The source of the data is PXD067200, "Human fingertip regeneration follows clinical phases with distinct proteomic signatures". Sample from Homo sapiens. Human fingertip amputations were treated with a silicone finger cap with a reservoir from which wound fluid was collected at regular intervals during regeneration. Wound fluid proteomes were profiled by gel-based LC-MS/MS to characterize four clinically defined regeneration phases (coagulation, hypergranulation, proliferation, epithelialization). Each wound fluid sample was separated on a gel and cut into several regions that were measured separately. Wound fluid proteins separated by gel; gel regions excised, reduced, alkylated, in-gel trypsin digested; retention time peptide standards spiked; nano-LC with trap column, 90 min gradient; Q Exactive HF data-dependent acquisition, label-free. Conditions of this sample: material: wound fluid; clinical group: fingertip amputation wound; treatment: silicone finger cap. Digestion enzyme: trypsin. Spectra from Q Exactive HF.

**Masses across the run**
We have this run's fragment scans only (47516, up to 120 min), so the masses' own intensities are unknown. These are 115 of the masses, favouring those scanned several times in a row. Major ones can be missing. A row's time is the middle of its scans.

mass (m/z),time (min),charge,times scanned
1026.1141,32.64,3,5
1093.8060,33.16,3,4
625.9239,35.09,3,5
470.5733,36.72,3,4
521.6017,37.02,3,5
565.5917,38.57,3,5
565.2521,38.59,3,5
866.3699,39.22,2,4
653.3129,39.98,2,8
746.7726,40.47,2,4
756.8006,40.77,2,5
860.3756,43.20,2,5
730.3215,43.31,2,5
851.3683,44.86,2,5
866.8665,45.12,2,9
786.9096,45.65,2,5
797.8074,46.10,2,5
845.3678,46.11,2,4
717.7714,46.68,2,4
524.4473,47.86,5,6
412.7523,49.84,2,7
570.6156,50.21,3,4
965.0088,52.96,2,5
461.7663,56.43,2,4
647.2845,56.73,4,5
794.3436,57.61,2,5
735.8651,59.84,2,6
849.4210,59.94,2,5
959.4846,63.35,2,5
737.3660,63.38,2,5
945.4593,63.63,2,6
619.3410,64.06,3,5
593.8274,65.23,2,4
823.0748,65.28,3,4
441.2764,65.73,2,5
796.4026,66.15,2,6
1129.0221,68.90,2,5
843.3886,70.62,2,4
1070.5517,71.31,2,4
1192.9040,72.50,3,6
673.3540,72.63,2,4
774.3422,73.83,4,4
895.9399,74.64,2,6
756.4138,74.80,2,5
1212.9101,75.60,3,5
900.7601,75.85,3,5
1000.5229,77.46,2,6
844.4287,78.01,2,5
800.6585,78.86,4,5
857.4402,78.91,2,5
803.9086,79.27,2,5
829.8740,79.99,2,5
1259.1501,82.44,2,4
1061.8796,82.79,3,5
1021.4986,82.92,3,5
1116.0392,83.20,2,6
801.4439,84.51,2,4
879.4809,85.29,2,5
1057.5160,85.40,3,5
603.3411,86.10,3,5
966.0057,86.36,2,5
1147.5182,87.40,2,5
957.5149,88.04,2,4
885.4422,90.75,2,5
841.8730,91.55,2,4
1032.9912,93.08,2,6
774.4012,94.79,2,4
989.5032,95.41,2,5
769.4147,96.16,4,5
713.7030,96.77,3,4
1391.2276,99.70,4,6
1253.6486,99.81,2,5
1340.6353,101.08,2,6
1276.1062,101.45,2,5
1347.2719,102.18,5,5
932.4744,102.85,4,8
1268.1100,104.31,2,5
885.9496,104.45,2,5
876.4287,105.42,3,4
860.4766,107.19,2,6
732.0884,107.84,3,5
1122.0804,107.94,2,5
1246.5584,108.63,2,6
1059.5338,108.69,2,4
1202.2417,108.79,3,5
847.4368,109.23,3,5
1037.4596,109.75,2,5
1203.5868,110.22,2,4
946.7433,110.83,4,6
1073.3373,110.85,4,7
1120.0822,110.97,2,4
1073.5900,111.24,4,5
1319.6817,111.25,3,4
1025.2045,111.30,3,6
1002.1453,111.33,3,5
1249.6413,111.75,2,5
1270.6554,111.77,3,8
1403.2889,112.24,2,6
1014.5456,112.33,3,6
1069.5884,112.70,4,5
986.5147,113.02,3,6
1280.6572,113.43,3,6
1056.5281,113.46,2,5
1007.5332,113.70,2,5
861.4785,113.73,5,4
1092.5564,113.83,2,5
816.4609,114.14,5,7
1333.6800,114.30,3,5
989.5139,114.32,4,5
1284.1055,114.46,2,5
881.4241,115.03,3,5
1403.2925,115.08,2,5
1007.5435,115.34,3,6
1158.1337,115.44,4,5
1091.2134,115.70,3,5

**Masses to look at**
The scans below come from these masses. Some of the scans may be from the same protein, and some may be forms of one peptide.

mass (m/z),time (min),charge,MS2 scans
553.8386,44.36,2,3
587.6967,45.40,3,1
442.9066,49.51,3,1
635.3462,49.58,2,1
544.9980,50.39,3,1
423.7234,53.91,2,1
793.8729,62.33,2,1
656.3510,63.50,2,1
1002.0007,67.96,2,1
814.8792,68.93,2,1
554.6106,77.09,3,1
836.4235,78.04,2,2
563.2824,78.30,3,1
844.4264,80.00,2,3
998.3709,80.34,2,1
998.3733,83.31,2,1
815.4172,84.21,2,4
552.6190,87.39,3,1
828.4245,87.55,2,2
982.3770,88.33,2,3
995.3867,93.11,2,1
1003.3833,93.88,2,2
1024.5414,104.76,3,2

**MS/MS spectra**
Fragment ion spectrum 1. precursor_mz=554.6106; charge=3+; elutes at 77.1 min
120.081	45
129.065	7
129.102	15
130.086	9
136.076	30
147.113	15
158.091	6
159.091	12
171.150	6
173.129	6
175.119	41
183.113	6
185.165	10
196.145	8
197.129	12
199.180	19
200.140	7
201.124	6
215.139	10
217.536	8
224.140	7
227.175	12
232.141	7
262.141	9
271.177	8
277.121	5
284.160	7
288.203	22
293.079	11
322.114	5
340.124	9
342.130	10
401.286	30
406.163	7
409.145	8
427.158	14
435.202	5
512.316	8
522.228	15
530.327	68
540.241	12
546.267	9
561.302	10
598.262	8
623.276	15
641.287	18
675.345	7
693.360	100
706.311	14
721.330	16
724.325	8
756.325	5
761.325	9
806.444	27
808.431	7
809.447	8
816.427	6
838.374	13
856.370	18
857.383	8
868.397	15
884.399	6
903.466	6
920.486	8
Candidates: {"DSHSLTTNIM[Dioxidation]EILR": "high, 90%"}
Source protein: Fibrinogen alpha chain (FGA, P02671)
Assigned peaks:
* 158.09 = y1-NH3+
* 173.13 = int SL-CO
* 175.12 = y1+
* 183.11 = int SL-H2O
* 197.13 = int LT-H2O
* 199.18 = int IL-CO
* 201.12 = int SL
* 215.14 = int LT
* 227.18 = int IL
* 271.18 = y2-NH3+
* 277.12 = int IM[Dioxidation]
* 288.20 = y2+
* 293.08 = int M[Dioxidation]E
* 322.11 = b3-H2O+
* 340.12 = b3+
* 401.29 = y3+
* 406.16 = int IM[Dioxidation]E
* 409.15 = b4-H2O+
* 427.16 = b4+
* 512.32 = y4-H2O+
* 522.23 = b5-H2O+
* 530.33 = y4+
* 540.24 = b5+
* 623.28 = b6-H2O+
* 641.29 = b6+
* 675.35 = y5-H2O+
* 693.36 = y5+
* 724.33 = b7-H2O+
* 806.44 = y6+
* 838.37 = b8-H2O+
* 903.47 = y7-NH3+
* 920.49 = y7+

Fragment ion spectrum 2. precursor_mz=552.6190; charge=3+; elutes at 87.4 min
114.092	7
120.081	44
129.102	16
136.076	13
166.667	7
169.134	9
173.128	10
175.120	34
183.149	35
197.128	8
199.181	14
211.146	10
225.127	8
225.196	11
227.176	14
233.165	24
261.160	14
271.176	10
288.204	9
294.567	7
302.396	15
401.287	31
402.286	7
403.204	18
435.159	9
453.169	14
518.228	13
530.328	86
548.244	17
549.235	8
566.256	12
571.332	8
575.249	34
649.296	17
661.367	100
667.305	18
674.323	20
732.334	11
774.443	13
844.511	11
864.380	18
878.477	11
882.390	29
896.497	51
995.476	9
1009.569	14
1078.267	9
Relative to scan 1, the neutral mass is about 5.97 Da lighter. Recurring here: that scan's y1+, y2+, y3+ and y4+.
Candidates: {"[Delta:H(2)C(2)]-DSHSLTTNIMEILR": "moderate, 80%"}
Source protein: Fibrinogen alpha chain (FGA, P02671), if the peptide is right
Assigned peaks:
* 175.12 = y1+
* 199.18 = int IL-CO
* 227.18 = int IL
* 271.18 = y2-NH3+
* 288.20 = y2+
* 401.29 = y3+
* 435.16 = b4-H2O+
* 453.17 = b4+
* 530.33 = y4+
* 548.24 = b5-H2O+
* 566.26 = b5+
* 649.30 = b6-H2O+
* 661.37 = y5+
* 667.31 = b6+
* 774.44 = y6+
* 864.38 = b8-H2O+
* 882.39 = b8+
* 995.48 = b9+

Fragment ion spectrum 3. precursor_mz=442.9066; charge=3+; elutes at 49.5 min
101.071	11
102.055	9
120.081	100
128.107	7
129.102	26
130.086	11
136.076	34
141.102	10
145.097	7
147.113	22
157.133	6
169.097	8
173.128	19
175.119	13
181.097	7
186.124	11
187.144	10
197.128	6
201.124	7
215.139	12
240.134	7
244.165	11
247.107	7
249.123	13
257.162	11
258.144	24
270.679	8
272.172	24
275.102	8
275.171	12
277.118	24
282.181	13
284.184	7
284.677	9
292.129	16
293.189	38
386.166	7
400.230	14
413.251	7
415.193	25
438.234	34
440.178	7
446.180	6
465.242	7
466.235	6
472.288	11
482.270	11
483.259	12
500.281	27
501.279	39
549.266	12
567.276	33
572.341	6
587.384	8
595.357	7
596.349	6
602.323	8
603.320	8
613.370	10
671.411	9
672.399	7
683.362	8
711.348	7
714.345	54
Candidates: {"[Carbamidomethyl]-LKNSLFEYQK": "low, 40%", "LK[Carbamidomethyl]NSLFEYQK": "very low, 35%"}
The fragments leave the site open.
Source protein: Fibrinogen alpha chain (FGA, P02671), if the peptide is right
Assigned peaks (first sequence):
* 101.07 = imm Q
* 102.06 = imm E
* 120.08 = imm F
* 129.10 = y1-H2O+
* 130.09 = y1-NH3+
* 136.08 = imm Y
* 141.10 = b2-H2O++
* 147.11 = y1+
* 173.13 = int SL-CO
* 201.12 = int SL
* 249.12 = int FE-CO
* 257.16 = y2-H2O+
* 258.14 = y2-NH3+
* 275.17 = y2+
* 277.12 = int FE
* 282.18 = b2-NH3+
* 292.13 = int YQ
* 413.25 = b3+
* 438.23 = y3+
* 440.18 = int FEY
* 472.29 = a4+
* 482.27 = b4-H2O+
* 483.26 = b4-NH3+
* 500.28 = b4+
* 549.27 = y4-H2O+
* 567.28 = y4+
* 595.36 = b5-H2O+
* 613.37 = b5+
* 714.35 = y5+

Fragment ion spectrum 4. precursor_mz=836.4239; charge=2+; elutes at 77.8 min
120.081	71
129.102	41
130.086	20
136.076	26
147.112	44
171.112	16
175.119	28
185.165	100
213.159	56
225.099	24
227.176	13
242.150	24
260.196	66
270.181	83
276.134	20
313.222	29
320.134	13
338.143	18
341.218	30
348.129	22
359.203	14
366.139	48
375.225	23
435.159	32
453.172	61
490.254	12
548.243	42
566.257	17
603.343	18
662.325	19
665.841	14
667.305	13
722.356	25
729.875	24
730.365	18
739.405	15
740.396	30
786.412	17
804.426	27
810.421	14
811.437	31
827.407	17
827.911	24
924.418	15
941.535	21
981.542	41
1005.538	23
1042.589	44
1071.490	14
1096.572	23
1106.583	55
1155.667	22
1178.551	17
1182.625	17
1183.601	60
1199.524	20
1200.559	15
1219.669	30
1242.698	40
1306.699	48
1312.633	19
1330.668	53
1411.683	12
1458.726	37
Candidates: {"[Delta:H(2)C(2)]-DSHSLTTNIM[Oxidation]EILR": "very low, 35%"}
Source protein: Fibrinogen alpha chain (FGA, P02671), if the peptide is right
Assigned peaks:
* 175.12 = y1+
* 338.14 = a3+
* 348.13 = b3-H2O+
* 366.14 = b3+
* 435.16 = b4-H2O+
* 453.17 = b4+
* 548.24 = b5-H2O+
* 566.26 = b5+
* 667.31 = b6+
* 804.43 = precursor-CH4SO++
* 827.41 = precursor-H2O++
* 827.91 = precursor-NH3++
* 941.54 = y8-CH4SO+
* 1005.54 = y8+
* 1042.59 = y9-CH4SO+
* 1106.58 = y9+
* 1155.67 = y10-CH4SO+
* 1219.67 = y10+
* 1242.70 = y11-CH4SO+
* 1306.70 = y11+

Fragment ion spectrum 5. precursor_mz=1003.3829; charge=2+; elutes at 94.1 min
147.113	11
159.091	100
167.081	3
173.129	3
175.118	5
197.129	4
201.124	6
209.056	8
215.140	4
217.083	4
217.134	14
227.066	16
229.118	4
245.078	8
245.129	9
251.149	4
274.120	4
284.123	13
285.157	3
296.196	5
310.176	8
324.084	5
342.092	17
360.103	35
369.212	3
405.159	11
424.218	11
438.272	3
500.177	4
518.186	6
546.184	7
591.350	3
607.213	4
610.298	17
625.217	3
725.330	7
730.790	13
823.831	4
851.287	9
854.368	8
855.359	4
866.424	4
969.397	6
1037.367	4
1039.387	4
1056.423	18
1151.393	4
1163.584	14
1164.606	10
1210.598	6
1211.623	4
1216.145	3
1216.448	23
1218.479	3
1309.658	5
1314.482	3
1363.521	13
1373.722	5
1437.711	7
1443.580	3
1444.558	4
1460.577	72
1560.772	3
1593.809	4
Candidates: {"[Acetyl]-DSDWPFC[Carbamidomethyl]SDEDWNYK": "high, 85%"}
Source protein: Fibrinogen alpha chain (FGA, P02671)
Assigned peaks:
* 147.11 = y1+
* 159.09 = imm W
* 217.08 = a2+
* 217.13 = int PF-CO
* 227.07 = b2-H2O+
* 245.08 = b2+
* 245.13 = int PF
* 310.18 = y2+
* 342.09 = b3-H2O+
* 360.10 = b3+
* 405.16 = int PFC[Carbamidomethyl]
* 424.22 = y3+
* 518.19 = a4+
* 546.18 = b4+
* 607.21 = int PFC[Carbamidomethyl]SD
* 610.30 = y4+
* 725.33 = y5+
* 730.79 = y11++
* 823.83 = y12++
* 854.37 = y6+
* 969.40 = y7+
* 1037.37 = b8+
* 1056.42 = y8+
* 1216.45 = y9+
* 1363.52 = y10+
* 1460.58 = y11+

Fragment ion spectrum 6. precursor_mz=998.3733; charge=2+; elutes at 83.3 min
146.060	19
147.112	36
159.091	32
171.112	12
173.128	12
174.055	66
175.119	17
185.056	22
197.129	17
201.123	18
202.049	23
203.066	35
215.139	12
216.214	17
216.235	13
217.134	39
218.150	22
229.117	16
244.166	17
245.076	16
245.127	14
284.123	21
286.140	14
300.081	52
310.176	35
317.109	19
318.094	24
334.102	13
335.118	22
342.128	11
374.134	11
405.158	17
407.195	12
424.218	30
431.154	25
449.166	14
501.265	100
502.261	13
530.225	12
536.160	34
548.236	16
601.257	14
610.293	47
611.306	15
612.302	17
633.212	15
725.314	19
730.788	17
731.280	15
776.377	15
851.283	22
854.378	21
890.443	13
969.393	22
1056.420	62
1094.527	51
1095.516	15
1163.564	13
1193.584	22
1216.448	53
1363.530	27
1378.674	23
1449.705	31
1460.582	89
Compared with scan 5, this peptide measures about 10.02 Da lighter. Recurring here: that scan's y5+, y6+, y7+, y8+, y9+, y10+, y11+ and y11++. Shifted by that mass: scan 5's b4+ to 536.16.
Candidates: {"DSDW[Dioxidation]PFC[Carbamidomethyl]SDEDWNYK": "high, 90%"}
Source protein: Fibrinogen alpha chain (FGA, P02671)
Assigned peaks:
* 147.11 = y1+
* 159.09 = imm W
* 185.06 = b2-H2O+
* 203.07 = b2+
* 217.13 = int PF-CO
* 245.08 = int DE
* 245.13 = int PF
* 300.08 = b3-H2O+
* 310.18 = y2+
* 318.09 = b3+
* 334.10 = int DW[Dioxidation]
* 405.16 = int PFC[Carbamidomethyl]
* 407.20 = y3-NH3+
* 424.22 = y3+
* 431.15 = int DW[Dioxidation]P
* 536.16 = b4+
* 610.29 = y4+
* 633.21 = b5+
* 725.31 = y5+
* 730.79 = y11++
* 854.38 = y6+
* 969.39 = y7+
* 1056.42 = y8+
* 1216.45 = y9+
* 1363.53 = y10+
* 1460.58 = y11+

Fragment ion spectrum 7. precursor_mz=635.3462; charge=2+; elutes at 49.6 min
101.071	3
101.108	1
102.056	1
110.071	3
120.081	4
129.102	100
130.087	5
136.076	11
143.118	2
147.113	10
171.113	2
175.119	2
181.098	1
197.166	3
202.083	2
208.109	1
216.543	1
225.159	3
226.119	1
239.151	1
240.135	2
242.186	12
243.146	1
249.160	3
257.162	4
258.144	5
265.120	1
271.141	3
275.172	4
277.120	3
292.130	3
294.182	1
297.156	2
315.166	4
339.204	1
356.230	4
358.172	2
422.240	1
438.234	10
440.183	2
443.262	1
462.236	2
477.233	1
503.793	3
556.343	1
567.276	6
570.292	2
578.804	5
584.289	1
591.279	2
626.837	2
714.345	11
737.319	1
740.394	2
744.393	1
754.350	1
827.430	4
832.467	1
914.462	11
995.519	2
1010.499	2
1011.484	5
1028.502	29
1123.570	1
Candidates: {"LKNSLFEYQK": "very high, 99%"}
Source protein: Fibrinogen alpha chain (FGA, P02671)
Assigned peaks:
* 101.07 = imm Q
* 101.11 = imm K
* 102.06 = imm E
* 120.08 = imm F
* 129.10 = y1-H2O+
* 130.09 = y1-NH3+
* 136.08 = imm Y
* 147.11 = y1+
* 202.08 = int NS
* 225.16 = b2-NH3+
* 242.19 = b2+
* 243.15 = int KN
* 257.16 = y2-H2O+
* 258.14 = y2-NH3+
* 275.17 = y2+
* 277.12 = int FE
* 292.13 = int YQ
* 297.16 = int NSL-H2O
* 315.17 = int NSL
* 339.20 = b3-NH3+
* 356.23 = b3+
* 438.23 = y3+
* 440.18 = int FEY
* 443.26 = b4+
* 462.24 = int NSLF
* 477.23 = int SLFE
* 556.34 = b5+
* 567.28 = y4+
* 570.29 = y9-NH3++
* 578.80 = y9++
* 626.84 = precursor-NH3++
* 714.35 = y5+
* 827.43 = y6+
* 914.46 = y7+
* 995.52 = b8+
* 1010.50 = y8-H2O+
* 1011.48 = y8-NH3+
* 1028.50 = y8+
* 1123.57 = b9+

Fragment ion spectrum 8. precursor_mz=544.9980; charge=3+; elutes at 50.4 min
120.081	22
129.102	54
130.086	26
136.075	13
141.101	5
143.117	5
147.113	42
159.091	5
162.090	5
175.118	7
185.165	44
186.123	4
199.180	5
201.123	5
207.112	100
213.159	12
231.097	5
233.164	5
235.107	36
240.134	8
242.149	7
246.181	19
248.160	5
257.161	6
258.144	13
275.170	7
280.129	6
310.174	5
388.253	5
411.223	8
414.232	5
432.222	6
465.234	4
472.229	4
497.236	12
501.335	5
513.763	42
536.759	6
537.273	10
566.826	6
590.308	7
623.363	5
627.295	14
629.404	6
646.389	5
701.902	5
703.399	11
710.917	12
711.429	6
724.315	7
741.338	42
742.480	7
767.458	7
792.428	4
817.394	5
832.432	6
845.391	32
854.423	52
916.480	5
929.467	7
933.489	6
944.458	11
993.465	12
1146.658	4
Candidates: {"VIEKVQH[Carbamidomethyl]IQLLQK": "low, 55%", "VIEK[Carbamidomethyl]VQHIQLLQK": "very low, 15%"}
The fragments leave the site open.
Source protein: Fibrinogen alpha chain (FGA, P02671), if the peptide is right
Assigned peaks (first sequence):
* 129.10 = y1-H2O+
* 130.09 = y1-NH3+
* 147.11 = y1+
* 185.17 = a2+
* 213.16 = b2+
* 257.16 = y2-H2O+
* 258.14 = y2-NH3+
* 275.17 = y2+
* 388.25 = y3+
* 501.34 = y4+
* 566.83 = b9++
* 623.36 = b10++
* 629.40 = y5+
* 646.39 = y10++
* 701.90 = y11-H2O++
* 710.92 = y11++
* 742.48 = y6+
* 767.46 = y12++
* 1146.66 = y9-NH3+

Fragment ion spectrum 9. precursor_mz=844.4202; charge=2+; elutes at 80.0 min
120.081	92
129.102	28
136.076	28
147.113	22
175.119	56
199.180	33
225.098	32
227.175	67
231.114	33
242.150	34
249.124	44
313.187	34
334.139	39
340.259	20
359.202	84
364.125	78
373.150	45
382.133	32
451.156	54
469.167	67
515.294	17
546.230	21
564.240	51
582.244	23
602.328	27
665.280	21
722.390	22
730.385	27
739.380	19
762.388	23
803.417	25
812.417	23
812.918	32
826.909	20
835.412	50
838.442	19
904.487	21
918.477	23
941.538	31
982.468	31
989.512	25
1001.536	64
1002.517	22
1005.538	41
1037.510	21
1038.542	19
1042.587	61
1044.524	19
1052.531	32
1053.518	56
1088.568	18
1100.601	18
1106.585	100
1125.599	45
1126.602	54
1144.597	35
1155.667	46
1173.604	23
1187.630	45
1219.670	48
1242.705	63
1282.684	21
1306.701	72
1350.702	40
Candidates: {"[Acetyl]-DSHSLTTNIM[Oxidation]EILR": "high, 90%"}
Source protein: Fibrinogen alpha chain (FGA, P02671)
Assigned peaks:
* 175.12 = y1+
* 364.13 = b3-H2O+
* 382.13 = b3+
* 451.16 = b4-H2O+
* 469.17 = b4+
* 564.24 = b5-H2O+
* 582.24 = b5+
* 665.28 = b6-H2O+
* 722.39 = y12++
* 812.42 = precursor-CH4SO++
* 812.92 = precursor-CH4SO++ isotope
* 835.41 = precursor-H2O++
* 904.49 = y7+
* 941.54 = y8-CH4SO+
* 1005.54 = y8+
* 1042.59 = y9-CH4SO+
* 1088.57 = y9-H2O+
* 1106.59 = y9+
* 1155.67 = y10-CH4SO+
* 1219.67 = y10+
* 1242.71 = y11-CH4SO+
* 1306.70 = y11+

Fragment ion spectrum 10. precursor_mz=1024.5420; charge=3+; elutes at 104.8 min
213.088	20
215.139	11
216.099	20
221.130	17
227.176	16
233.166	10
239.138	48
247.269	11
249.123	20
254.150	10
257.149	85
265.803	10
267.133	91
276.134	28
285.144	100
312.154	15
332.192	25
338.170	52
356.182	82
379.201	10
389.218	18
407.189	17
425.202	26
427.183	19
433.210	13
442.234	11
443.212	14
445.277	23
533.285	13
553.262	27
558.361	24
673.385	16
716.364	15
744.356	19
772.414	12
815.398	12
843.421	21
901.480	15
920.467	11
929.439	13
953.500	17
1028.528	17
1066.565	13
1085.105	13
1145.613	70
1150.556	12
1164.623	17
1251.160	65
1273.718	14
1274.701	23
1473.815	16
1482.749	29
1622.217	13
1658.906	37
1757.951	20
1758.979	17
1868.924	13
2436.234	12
Candidates: {"[Acetyl]-ELASQPDVDGFLVGGASLKPEFVDIINAK": "moderate, 75%"}
Source protein: Triosephosphate isomerase (TPI1, P60174), if the peptide is right
Assigned peaks:
* 213.09 = int PD
* 216.10 = int SQ
* 227.18 = int II
* 257.15 = a2+
* 267.13 = b2-H2O+
* 285.14 = b2+
* 312.15 = int PDV
* 332.19 = y3+
* 338.17 = b3-H2O+
* 356.18 = b3+
* 425.20 = b4-H2O+
* 427.18 = int PDVD
* 433.21 = int DGFL
* 443.21 = b4+
* 445.28 = y4+
* 553.26 = b5-H2O+
* 558.36 = y5+
* 673.39 = y6+
* 1145.61 = y10+
* 1150.56 = b22++
* 1251.16 = y24++
* 1273.72 = y11+
* 1473.82 = y13+
* 1658.91 = y16+
* 1757.95 = y17+

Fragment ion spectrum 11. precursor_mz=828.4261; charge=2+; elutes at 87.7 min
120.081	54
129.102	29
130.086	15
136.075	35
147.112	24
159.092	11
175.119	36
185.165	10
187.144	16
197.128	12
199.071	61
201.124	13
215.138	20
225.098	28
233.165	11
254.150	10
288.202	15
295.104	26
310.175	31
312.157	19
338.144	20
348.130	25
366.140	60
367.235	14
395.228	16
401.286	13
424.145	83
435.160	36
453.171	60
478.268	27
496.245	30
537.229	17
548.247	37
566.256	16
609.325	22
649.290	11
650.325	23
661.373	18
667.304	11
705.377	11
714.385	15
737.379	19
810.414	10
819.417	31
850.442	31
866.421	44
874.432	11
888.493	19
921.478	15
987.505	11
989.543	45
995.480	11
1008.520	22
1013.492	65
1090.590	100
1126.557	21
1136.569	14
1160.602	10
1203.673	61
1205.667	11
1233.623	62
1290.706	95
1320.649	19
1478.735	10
Against scan 1, this peptide measures about 5.97 Da lighter. The peaks in common include that scan's y1+, y2+ and y3+.
Candidates: {"[Delta:H(2)C(2)]-DSHSLTTNIMEILR": "high, 90%"}
Source protein: Fibrinogen alpha chain (FGA, P02671)
Assigned peaks:
* 175.12 = y1+
* 187.14 = int LT-CO
* 197.13 = int LT-H2O
* 201.12 = int SL
* 215.14 = int LT
* 225.10 = int SH
* 288.20 = y2+
* 338.14 = a3+
* 348.13 = b3-H2O+
* 366.14 = b3+
* 401.29 = y3+
* 435.16 = b4-H2O+
* 453.17 = b4+
* 548.25 = b5-H2O+
* 566.26 = b5+
* 649.29 = b6-H2O+
* 661.37 = y5+
* 667.30 = b6+
* 705.38 = y12-H2O++
* 714.39 = y12++
* 819.42 = precursor-H2O++
* 888.49 = y7+
* 989.54 = y8+
* 995.48 = b9+
* 1090.59 = y9+
* 1203.67 = y10+
* 1290.71 = y11+

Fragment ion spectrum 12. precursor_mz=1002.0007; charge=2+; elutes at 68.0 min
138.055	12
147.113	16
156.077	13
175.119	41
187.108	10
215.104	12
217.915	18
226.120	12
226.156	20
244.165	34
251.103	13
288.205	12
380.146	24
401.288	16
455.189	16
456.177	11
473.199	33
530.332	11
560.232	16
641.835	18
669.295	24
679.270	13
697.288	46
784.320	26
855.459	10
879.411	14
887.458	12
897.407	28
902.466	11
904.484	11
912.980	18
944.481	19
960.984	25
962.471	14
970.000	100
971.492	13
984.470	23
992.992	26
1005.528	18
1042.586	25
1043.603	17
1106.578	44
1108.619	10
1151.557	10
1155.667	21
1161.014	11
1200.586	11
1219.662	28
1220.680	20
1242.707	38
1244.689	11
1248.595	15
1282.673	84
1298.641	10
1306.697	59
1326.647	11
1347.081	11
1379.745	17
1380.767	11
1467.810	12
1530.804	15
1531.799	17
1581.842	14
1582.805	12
Against scan 9, the neutral mass is about 315.16 Da heavier. Recurring here: scan 9's y1+, y7+, y8+, y9+, y10+ and y11+. Shifted by that mass: that scan's b3+ to 697.29 (b6+ here), b4+ to 784.32 (b7+ here), b5+ to 897.41 (b8+ here).
Candidates: {"N[Deamidated]NKDSHSLTTNIM[Oxidation]EILR": "high, 85%", "NN[Deamidated]KDSHSLTTNIM[Oxidation]EILR": "very low, 10%"}
The fragments leave the site open.
Source protein: Fibrinogen alpha chain (FGA, P02671)
Assigned peaks (first sequence):
* 175.12 = y1+
* 288.21 = y2+
* 401.29 = y3+
* 455.19 = b4-H2O+
* 456.18 = b4-NH3+
* 473.20 = b4+
* 530.33 = y4+
* 560.23 = b5+
* 669.30 = a6+
* 679.27 = b6-H2O+
* 697.29 = b6+
* 784.32 = b7+
* 855.46 = y15-CH4SO++
* 879.41 = b8-H2O+
* 887.46 = y15++
* 897.41 = b8+
* 904.48 = y7+
* 944.48 = y16++
* 970.00 = precursor-CH4SO++
* 992.99 = precursor-H2O++
* 1005.53 = y8+
* 1042.59 = y9-CH4SO+
* 1106.58 = y9+
* 1155.67 = y10-CH4SO+
* 1219.66 = y10+
* 1242.71 = y11-CH4SO+
* 1306.70 = y11+
* 1326.65 = b12+
* 1530.80 = y13+
* 1531.80 = y13+ isotope

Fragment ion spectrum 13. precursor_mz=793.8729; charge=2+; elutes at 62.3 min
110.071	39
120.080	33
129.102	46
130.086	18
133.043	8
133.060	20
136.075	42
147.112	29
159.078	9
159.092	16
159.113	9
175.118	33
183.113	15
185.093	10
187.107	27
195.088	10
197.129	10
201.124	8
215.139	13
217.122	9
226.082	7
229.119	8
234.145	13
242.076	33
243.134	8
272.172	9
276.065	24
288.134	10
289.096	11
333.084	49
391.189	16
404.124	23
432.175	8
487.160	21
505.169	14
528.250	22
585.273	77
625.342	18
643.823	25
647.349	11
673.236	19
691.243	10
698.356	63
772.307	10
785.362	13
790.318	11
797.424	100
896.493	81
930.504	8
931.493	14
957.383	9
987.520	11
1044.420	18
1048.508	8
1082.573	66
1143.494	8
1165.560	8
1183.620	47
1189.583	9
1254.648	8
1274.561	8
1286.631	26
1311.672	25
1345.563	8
Candidates: {"DC[Carbamidomethyl]GATWVVLGHSER": "very high, 99%"}
Source protein: Triosephosphate isomerase (TPI1, P60174)
Assigned peaks:
* 110.07 = imm H
* 133.04 = imm C(cam)
* 159.09 = imm W
* 175.12 = y1+
* 195.09 = int GH
* 276.07 = b2+
* 288.13 = int TW
* 289.10 = int C[Carbamidomethyl]GA
* 333.08 = b3+
* 391.19 = y3+
* 404.12 = b4+
* 487.16 = b5-H2O+
* 505.17 = b5+
* 528.25 = y4+
* 585.27 = y5+
* 673.24 = b6-H2O+
* 691.24 = b6+
* 698.36 = y6+
* 772.31 = b7-H2O+
* 785.36 = precursor-NH3++
* 790.32 = b7+
* 797.42 = y7+
* 896.49 = y8+
* 1082.57 = y9+
* 1183.62 = y10+
* 1254.65 = y11+
* 1311.67 = y12+

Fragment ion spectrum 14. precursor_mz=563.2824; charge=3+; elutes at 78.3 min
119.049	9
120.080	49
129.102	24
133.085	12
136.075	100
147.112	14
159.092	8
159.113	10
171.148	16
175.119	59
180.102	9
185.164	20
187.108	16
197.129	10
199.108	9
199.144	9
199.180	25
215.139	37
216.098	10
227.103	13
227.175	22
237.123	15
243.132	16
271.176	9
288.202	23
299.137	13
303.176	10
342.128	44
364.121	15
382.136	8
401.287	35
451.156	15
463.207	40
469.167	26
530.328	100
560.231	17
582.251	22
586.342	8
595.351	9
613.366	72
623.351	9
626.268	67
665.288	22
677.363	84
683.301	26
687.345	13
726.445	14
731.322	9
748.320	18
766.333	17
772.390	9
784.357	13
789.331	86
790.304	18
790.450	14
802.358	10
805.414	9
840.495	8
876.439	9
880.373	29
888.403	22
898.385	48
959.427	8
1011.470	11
Candidates: {"[Acetyl]-DSHSLTTNIM[Oxidation]EILR": "low, 50%"}
Source protein: Fibrinogen alpha chain (FGA, P02671), if the peptide is right
Assigned peaks:
* 175.12 = y1+
* 271.18 = y2-NH3+
* 288.20 = y2+
* 364.12 = b3-H2O+
* 382.14 = b3+
* 401.29 = y3+
* 451.16 = b4-H2O+
* 469.17 = b4+
* 530.33 = y4+
* 582.25 = b5+
* 613.37 = y5-CH4SO+
* 665.29 = b6-H2O+
* 677.36 = y5+
* 683.30 = b6+
* 726.45 = y6-CH4SO+
* 766.33 = b7-H2O+
* 790.45 = y6+
* 840.50 = y7-CH4SO+
* 880.37 = b8-H2O+
* 898.39 = b8+
* 1011.47 = b9+

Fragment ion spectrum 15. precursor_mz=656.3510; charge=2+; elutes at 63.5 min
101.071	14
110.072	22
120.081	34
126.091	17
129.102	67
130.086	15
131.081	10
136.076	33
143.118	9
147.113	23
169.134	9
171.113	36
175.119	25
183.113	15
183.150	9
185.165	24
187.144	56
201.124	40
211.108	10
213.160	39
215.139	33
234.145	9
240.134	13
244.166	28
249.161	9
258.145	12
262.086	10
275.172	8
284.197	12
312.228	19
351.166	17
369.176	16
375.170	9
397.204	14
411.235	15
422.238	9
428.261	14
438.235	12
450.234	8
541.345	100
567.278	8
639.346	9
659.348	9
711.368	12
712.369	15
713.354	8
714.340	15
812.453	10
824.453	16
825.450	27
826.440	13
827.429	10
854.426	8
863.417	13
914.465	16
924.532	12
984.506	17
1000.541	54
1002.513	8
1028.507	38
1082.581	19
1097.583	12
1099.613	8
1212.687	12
Relative to scan 7, the neutral mass is about 42.01 Da heavier. Shared peaks include scan 7's y1+, y2+, y3+, y4+, y5+, y6+, y7+ and y8+. Moved by the same mass: that scan's b2+ to 284.20.
Candidates: {"LK[Acetyl]NSLFEYQK": "moderate, 65%", "[Acetyl]-LKNSLFEYQK": "very low, 25%"}
The fragments leave the site open.
Source protein: Fibrinogen alpha chain (FGA, P02671)
Assigned peaks (first sequence):
* 101.07 = imm Q
* 120.08 = imm F
* 126.09 = imm K(ac)-NH3
* 129.10 = y1-H2O+
* 130.09 = y1-NH3+
* 136.08 = imm Y
* 143.12 = imm K(ac)
* 147.11 = y1+
* 258.15 = y2-NH3+
* 275.17 = y2+
* 284.20 = b2+
* 438.24 = y3+
* 567.28 = y4+
* 714.34 = y5+
* 827.43 = y6+
* 914.47 = y7+
* 1028.51 = y8+

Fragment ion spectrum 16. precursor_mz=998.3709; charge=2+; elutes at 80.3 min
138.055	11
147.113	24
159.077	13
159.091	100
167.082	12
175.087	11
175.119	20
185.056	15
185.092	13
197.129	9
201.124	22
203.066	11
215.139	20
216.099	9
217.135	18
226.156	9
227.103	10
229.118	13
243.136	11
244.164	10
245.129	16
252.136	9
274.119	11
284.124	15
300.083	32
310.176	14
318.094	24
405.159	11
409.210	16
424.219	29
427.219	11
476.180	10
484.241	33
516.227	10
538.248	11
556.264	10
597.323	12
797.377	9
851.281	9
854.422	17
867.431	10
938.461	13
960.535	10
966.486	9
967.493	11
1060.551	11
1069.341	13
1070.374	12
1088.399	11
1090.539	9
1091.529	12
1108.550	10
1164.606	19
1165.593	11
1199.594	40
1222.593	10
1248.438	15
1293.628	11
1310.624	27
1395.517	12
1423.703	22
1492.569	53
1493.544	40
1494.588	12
Same precursor as scan 6, but 3 min earlier. A modification may sit on another residue here, which would move the fragments between the two sites. The peaks in common include that scan's b2+, b3+, y1+, y2+ and y3+.
Candidates: {"DSDWPFC[Carbamidomethyl]SDEDW[Dioxidation]NYK": "high, 85%"}
Source protein: Fibrinogen alpha chain (FGA, P02671)
Assigned peaks:
* 147.11 = y1+
* 159.09 = imm W
* 185.06 = b2-H2O+
* 203.07 = b2+
* 300.08 = b3-H2O+
* 310.18 = y2+
* 318.09 = b3+
* 405.16 = int PFC[Carbamidomethyl]
* 424.22 = y3+
* 1248.44 = y9+
* 1395.52 = y10+
* 1492.57 = y11+

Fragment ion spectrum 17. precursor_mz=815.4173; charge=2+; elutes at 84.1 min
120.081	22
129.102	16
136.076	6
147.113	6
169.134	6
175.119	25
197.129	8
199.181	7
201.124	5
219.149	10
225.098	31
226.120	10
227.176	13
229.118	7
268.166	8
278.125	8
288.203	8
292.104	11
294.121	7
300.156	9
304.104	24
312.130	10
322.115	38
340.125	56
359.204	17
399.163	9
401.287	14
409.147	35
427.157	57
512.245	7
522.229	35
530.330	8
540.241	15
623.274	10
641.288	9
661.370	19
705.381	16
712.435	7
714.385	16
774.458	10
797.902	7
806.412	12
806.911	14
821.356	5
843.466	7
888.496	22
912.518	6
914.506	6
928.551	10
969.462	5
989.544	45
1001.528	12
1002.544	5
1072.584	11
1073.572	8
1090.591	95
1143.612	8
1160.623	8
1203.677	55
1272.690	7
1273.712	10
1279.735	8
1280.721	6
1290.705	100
Against scan 11, the neutral mass is about 26.02 Da lighter. The peaks in common include that scan's y3+, y5+, y7+, y8+, y9+, y10+, y11+ and y12++. Moved by the same mass: scan 11's b3+ to 340.13, b4+ to 427.16, b5+ to 540.24, b6+ to 641.29, b9+ to 969.46.
Candidates: {"DSHSLTTNIMEILR": "very high, 99%"}
Source protein: Fibrinogen alpha chain (FGA, P02671)
Assigned peaks:
* 175.12 = y1+
* 199.18 = int IL-CO
* 201.12 = int SL
* 225.10 = int SH
* 227.18 = int IL
* 288.20 = y2+
* 312.13 = a3+
* 322.12 = b3-H2O+
* 340.13 = b3+
* 399.16 = a4+
* 401.29 = y3+
* 409.15 = b4-H2O+
* 427.16 = b4+
* 512.25 = a5+
* 522.23 = b5-H2O+
* 530.33 = y4+
* 540.24 = b5+
* 623.27 = b6-H2O+
* 641.29 = b6+
* 661.37 = y5+
* 705.38 = y12-H2O++
* 714.39 = y12++
* 774.46 = y6+
* 806.41 = precursor-H2O++
* 806.91 = precursor-H2O++ isotope
* 888.50 = y7+
* 969.46 = b9+
* 989.54 = y8+
* 1072.58 = y9-H2O+
* 1073.57 = y9-NH3+
* 1090.59 = y9+
* 1203.68 = y10+
* 1272.69 = y11-H2O+
* 1290.71 = y11+

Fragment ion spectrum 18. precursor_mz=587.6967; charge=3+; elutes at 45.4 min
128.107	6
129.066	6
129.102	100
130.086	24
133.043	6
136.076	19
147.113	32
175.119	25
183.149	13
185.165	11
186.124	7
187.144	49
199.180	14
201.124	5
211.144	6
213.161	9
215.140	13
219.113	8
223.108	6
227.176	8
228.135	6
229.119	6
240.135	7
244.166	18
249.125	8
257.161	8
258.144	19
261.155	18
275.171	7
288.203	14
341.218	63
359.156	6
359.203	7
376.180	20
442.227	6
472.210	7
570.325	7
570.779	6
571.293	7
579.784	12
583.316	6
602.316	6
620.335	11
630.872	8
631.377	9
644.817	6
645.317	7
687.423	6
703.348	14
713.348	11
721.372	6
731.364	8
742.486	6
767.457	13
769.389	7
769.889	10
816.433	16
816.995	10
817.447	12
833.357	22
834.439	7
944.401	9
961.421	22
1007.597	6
Candidates: {"KVIEK[Carbamidomethyl]VQHIQLLQK": "low, 55%", "KVIE[Carbamidomethyl]KVQHIQLLQK": "very low, 10%", "KVIEKVQH[Carbamidomethyl]IQLLQK": "very low, 10%"}
The fragments leave the site open.
Source protein: Fibrinogen alpha chain (FGA, P02671), if the peptide is right
Assigned peaks (first sequence):
* 129.10 = y1-H2O+
* 130.09 = y1-NH3+
* 147.11 = y1+
* 211.14 = b2-NH3+
* 257.16 = y2-H2O+
* 258.14 = y2-NH3+
* 275.17 = y2+
* 630.87 = b10++
* 631.38 = b10++ isotope
* 687.42 = b11++
* 742.49 = y6+
* 767.46 = y12++
* 817.00 = y13++
* 1007.60 = y8+

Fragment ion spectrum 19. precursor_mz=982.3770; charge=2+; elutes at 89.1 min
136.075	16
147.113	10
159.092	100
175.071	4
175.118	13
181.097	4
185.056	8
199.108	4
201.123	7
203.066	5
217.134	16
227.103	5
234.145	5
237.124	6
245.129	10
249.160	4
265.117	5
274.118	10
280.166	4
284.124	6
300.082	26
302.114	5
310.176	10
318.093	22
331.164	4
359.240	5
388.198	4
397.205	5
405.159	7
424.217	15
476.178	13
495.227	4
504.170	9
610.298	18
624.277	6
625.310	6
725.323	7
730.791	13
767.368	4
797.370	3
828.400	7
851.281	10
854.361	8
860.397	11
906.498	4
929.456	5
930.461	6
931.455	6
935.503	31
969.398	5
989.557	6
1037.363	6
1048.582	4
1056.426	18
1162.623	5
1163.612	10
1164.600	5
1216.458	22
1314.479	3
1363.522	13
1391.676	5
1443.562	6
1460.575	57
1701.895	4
Relative to scan 16, this peptide measures about 31.99 Da lighter. Recurring here: scan 16's b2+, b3+, y1+, y2+ and y3+. Moved by the same mass: that scan's y9+ to 1216.46, y10+ to 1363.52, y11+ to 1460.58.
Candidates: {"DSDWPFC[Carbamidomethyl]SDEDWNYK": "very high, 99%"}
Source protein: Fibrinogen alpha chain (FGA, P02671)
Assigned peaks:
* 136.08 = imm Y
* 147.11 = y1+
* 159.09 = imm W
* 175.07 = a2+
* 185.06 = b2-H2O+
* 203.07 = b2+
* 217.13 = int PF-CO
* 245.13 = int PF
* 274.12 = int DW-CO
* 300.08 = b3-H2O+
* 302.11 = int DW
* 310.18 = y2+
* 318.09 = b3+
* 405.16 = int PFC[Carbamidomethyl]
* 424.22 = y3+
* 476.18 = a4+
* 504.17 = b4+
* 610.30 = y4+
* 725.32 = y5+
* 730.79 = y11++
* 854.36 = y6+
* 969.40 = y7+
* 1056.43 = y8+
* 1216.46 = y9+
* 1363.52 = y10+
* 1443.56 = y11-NH3+
* 1460.58 = y11+

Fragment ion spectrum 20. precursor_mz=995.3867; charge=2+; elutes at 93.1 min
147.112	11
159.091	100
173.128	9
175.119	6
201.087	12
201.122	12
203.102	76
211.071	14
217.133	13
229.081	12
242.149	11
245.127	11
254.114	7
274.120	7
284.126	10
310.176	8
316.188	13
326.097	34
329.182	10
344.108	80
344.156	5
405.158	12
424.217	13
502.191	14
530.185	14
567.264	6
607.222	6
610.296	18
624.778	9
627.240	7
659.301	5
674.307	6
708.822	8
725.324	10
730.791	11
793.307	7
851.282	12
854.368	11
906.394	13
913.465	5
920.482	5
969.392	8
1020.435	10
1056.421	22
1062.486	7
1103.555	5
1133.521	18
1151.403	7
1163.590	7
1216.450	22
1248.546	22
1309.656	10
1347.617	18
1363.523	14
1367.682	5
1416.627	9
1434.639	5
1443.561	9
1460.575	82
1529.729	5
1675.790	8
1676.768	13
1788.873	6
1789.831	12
Relative to scan 19, the neutral mass is about 26.02 Da heavier. Shared peaks include that scan's y5+, y6+, y7+, y8+, y9+, y10+, y11+ and y11++. Moved by the same mass: scan 19's b2+ to 229.08, b3+ to 344.11, b4+ to 530.19.
Candidates: {"[Delta:H(2)C(2)]-DSDWPFC[Carbamidomethyl]SDEDWNYK": "high, 85%"}
Source protein: Fibrinogen alpha chain (FGA, P02671)
Assigned peaks:
* 147.11 = y1+
* 159.09 = imm W
* 201.09 = a2+
* 211.07 = b2-H2O+
* 217.13 = int PF-CO
* 229.08 = b2+
* 245.13 = int PF
* 310.18 = y2+
* 326.10 = b3-H2O+
* 344.11 = b3+
* 405.16 = int PFC[Carbamidomethyl]
* 424.22 = y3+
* 502.19 = a4+
* 530.19 = b4+
* 610.30 = y4+
* 627.24 = b5+
* 725.32 = y5+
* 730.79 = y11++
* 854.37 = y6+
* 969.39 = y7+
* 1056.42 = y8+
* 1216.45 = y9+
* 1363.52 = y10+
* 1443.56 = y11-NH3+
* 1460.58 = y11+

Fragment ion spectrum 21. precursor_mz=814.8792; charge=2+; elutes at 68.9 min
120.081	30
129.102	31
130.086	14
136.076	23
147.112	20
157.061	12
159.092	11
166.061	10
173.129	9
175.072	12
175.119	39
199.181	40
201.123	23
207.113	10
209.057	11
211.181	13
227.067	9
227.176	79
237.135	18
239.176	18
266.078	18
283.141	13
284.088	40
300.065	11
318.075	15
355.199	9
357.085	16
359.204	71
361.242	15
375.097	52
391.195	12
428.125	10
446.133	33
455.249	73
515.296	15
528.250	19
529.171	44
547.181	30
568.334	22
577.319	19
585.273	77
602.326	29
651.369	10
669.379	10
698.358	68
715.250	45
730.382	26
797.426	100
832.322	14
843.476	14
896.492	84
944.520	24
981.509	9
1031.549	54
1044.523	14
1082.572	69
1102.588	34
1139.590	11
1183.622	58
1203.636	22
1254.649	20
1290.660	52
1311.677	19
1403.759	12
Against scan 13, the neutral mass is about 42.01 Da heavier. The peaks in common include scan 13's y5+, y6+, y7+, y8+, y9+, y10+, y11+ and y12+. Moved by the same mass: that scan's b2+ to 318.08, b3+ to 375.10, b4+ to 446.13, b5+ to 547.18, b7+ to 832.32.
Candidates: {"[Acetyl]-DC[Carbamidomethyl]GATWVVLGHSER": "high, 85%"}
Source protein: Triosephosphate isomerase (TPI1, P60174)
Assigned peaks:
* 159.09 = imm W
* 175.12 = y1+
* 300.07 = b2-H2O+
* 318.08 = b2+
* 357.09 = b3-H2O+
* 375.10 = b3+
* 391.20 = y3+
* 428.13 = b4-H2O+
* 446.13 = b4+
* 528.25 = y4+
* 529.17 = b5-H2O+
* 547.18 = b5+
* 585.27 = y5+
* 698.36 = y6+
* 715.25 = b6-H2O+
* 797.43 = y7+
* 832.32 = b7+
* 896.49 = y8+
* 1082.57 = y9+
* 1183.62 = y10+
* 1254.65 = y11+
* 1311.68 = y12+

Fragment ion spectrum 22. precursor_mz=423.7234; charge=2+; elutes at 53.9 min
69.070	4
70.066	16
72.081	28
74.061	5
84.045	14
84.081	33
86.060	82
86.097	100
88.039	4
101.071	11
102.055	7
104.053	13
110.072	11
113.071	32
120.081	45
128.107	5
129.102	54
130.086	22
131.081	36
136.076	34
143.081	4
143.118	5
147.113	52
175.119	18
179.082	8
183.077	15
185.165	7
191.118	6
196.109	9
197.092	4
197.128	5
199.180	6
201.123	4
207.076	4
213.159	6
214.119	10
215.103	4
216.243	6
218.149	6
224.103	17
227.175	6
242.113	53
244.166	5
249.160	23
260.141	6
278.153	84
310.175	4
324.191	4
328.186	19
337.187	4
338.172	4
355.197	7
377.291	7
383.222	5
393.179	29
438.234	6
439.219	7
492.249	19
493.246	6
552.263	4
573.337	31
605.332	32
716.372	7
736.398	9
Candidates: {"[Acetyl]-AQLVDMK": "high, 85%"}
Source protein: Fibrinogen alpha chain (FGA, P02671)
Assigned peaks:
* 72.08 = imm V
* 84.05 = imm Q-NH3
* 84.08 = imm K-NH3
* 86.06 = a1+
* 86.10 = imm L/I
* 88.04 = imm D
* 101.07 = imm Q
* 104.05 = imm M
* 129.10 = y1-H2O+
* 130.09 = y1-NH3+
* 147.11 = y1+
* 185.17 = int LV-CO
* 213.16 = int LV
* 214.12 = a2+
* 215.10 = int VD
* 224.10 = b2-H2O+
* 242.11 = b2+
* 260.14 = y2-H2O+
* 278.15 = y2+
* 328.19 = int LVD
* 337.19 = b3-H2O+
* 338.17 = b3-NH3+
* 355.20 = b3+
* 393.18 = y3+
* 492.25 = y4+
* 552.26 = b5-NH3+
* 605.33 = y5+

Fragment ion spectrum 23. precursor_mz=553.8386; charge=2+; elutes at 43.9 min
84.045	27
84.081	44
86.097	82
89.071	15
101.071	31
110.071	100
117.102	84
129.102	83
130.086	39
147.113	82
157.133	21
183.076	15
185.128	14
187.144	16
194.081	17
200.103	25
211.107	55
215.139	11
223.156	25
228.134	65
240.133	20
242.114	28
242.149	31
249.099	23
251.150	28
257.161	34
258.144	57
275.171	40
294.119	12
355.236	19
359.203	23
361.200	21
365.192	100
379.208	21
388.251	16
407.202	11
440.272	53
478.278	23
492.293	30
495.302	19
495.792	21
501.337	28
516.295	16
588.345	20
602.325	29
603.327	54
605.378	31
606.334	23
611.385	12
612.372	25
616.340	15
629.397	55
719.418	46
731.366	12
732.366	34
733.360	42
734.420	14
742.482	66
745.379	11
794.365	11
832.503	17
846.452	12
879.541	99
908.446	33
Candidates: {"VQHIQLLQK": "very high, 99%"}
Source protein: Fibrinogen alpha chain (FGA, P02671)
Assigned peaks:
* 84.05 = imm Q-NH3
* 84.08 = imm K-NH3
* 86.10 = imm L/I
* 101.07 = imm Q
* 110.07 = imm H
* 129.10 = y1-H2O+
* 130.09 = y1-NH3+
* 147.11 = y1+
* 211.11 = b2-NH3+
* 223.16 = int HI-CO
* 228.13 = b2+
* 242.15 = int IQ
* 251.15 = int HI
* 257.16 = y2-H2O+
* 258.14 = y2-NH3+
* 275.17 = y2+
* 355.24 = int IQL
* 365.19 = b3+
* 379.21 = int QHI
* 388.25 = y3+
* 440.27 = y7++
* 478.28 = b4+
* 492.29 = int HIQL
* 495.79 = y8-NH3++
* 501.34 = y4+
* 606.33 = b5+
* 612.37 = y5-NH3+
* 629.40 = y5+
* 719.42 = b6+
* 742.48 = y6+
* 832.50 = b7+
* 879.54 = y7+

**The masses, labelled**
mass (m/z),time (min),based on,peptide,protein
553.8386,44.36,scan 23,VQHIQLLQK,FGA
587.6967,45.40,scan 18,KVIEK[Carbamidomethyl]VQHIQLLQK (uncertain),"FGA, if the peptide is right"
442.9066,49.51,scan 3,[Carbamidomethyl]-LKNSLFEYQK (only a guess),"FGA, if the peptide is right"
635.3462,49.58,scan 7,LKNSLFEYQK,FGA
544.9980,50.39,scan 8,VIEKVQH[Carbamidomethyl]IQLLQK (uncertain),"FGA, if the peptide is right"
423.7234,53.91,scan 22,[Acetyl]-AQLVDMK,FGA
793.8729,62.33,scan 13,DC[Carbamidomethyl]GATWVVLGHSER,TPI1
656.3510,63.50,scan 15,LK[Acetyl]NSLFEYQK (site uncertain),FGA
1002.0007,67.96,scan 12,N[Deamidated]NKDSHSLTTNIM[Oxidation]EILR (site uncertain),FGA
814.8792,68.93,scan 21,[Acetyl]-DC[Carbamidomethyl]GATWVVLGHSER,TPI1
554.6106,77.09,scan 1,DSHSLTTNIM[Dioxidation]EILR,FGA
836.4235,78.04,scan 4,[Delta:H(2)C(2)]-DSHSLTTNIM[Oxidation]EILR (only a guess),"FGA, if the peptide is right"
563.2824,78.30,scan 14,[Acetyl]-DSHSLTTNIM[Oxidation]EILR (only a guess),"FGA, if the peptide is right"
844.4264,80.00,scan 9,[Acetyl]-DSHSLTTNIM[Oxidation]EILR,FGA
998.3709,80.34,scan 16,DSDWPFC[Carbamidomethyl]SDEDW[Dioxidation]NYK,FGA
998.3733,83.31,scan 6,DSDW[Dioxidation]PFC[Carbamidomethyl]SDEDWNYK,FGA
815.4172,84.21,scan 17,DSHSLTTNIMEILR,FGA
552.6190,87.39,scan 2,[Delta:H(2)C(2)]-DSHSLTTNIMEILR (uncertain),"FGA, if the peptide is right"
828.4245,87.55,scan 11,[Delta:H(2)C(2)]-DSHSLTTNIMEILR,FGA
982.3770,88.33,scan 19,DSDWPFC[Carbamidomethyl]SDEDWNYK,FGA
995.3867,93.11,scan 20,[Delta:H(2)C(2)]-DSDWPFC[Carbamidomethyl]SDEDWNYK,FGA
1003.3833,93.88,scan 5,[Acetyl]-DSDWPFC[Carbamidomethyl]SDEDWNYK,FGA
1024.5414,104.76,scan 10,[Acetyl]-ELASQPDVDGFLVGGASLKPEFVDIINAK (uncertain),"TPI1, if the peptide is right"

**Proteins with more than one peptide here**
- Scans 1, 5, 6, 7, 9, 11, 12, 15, 16, 17, 19, 20, 22 and 23: 6 peptides of Fibrinogen alpha chain (FGA, P02671). These scans cover residues 49-63, 88-114, 149-157 and 161-167 of its 866 residues. Scans 2, 3, 4, 8, 14 and 18 may belong here too.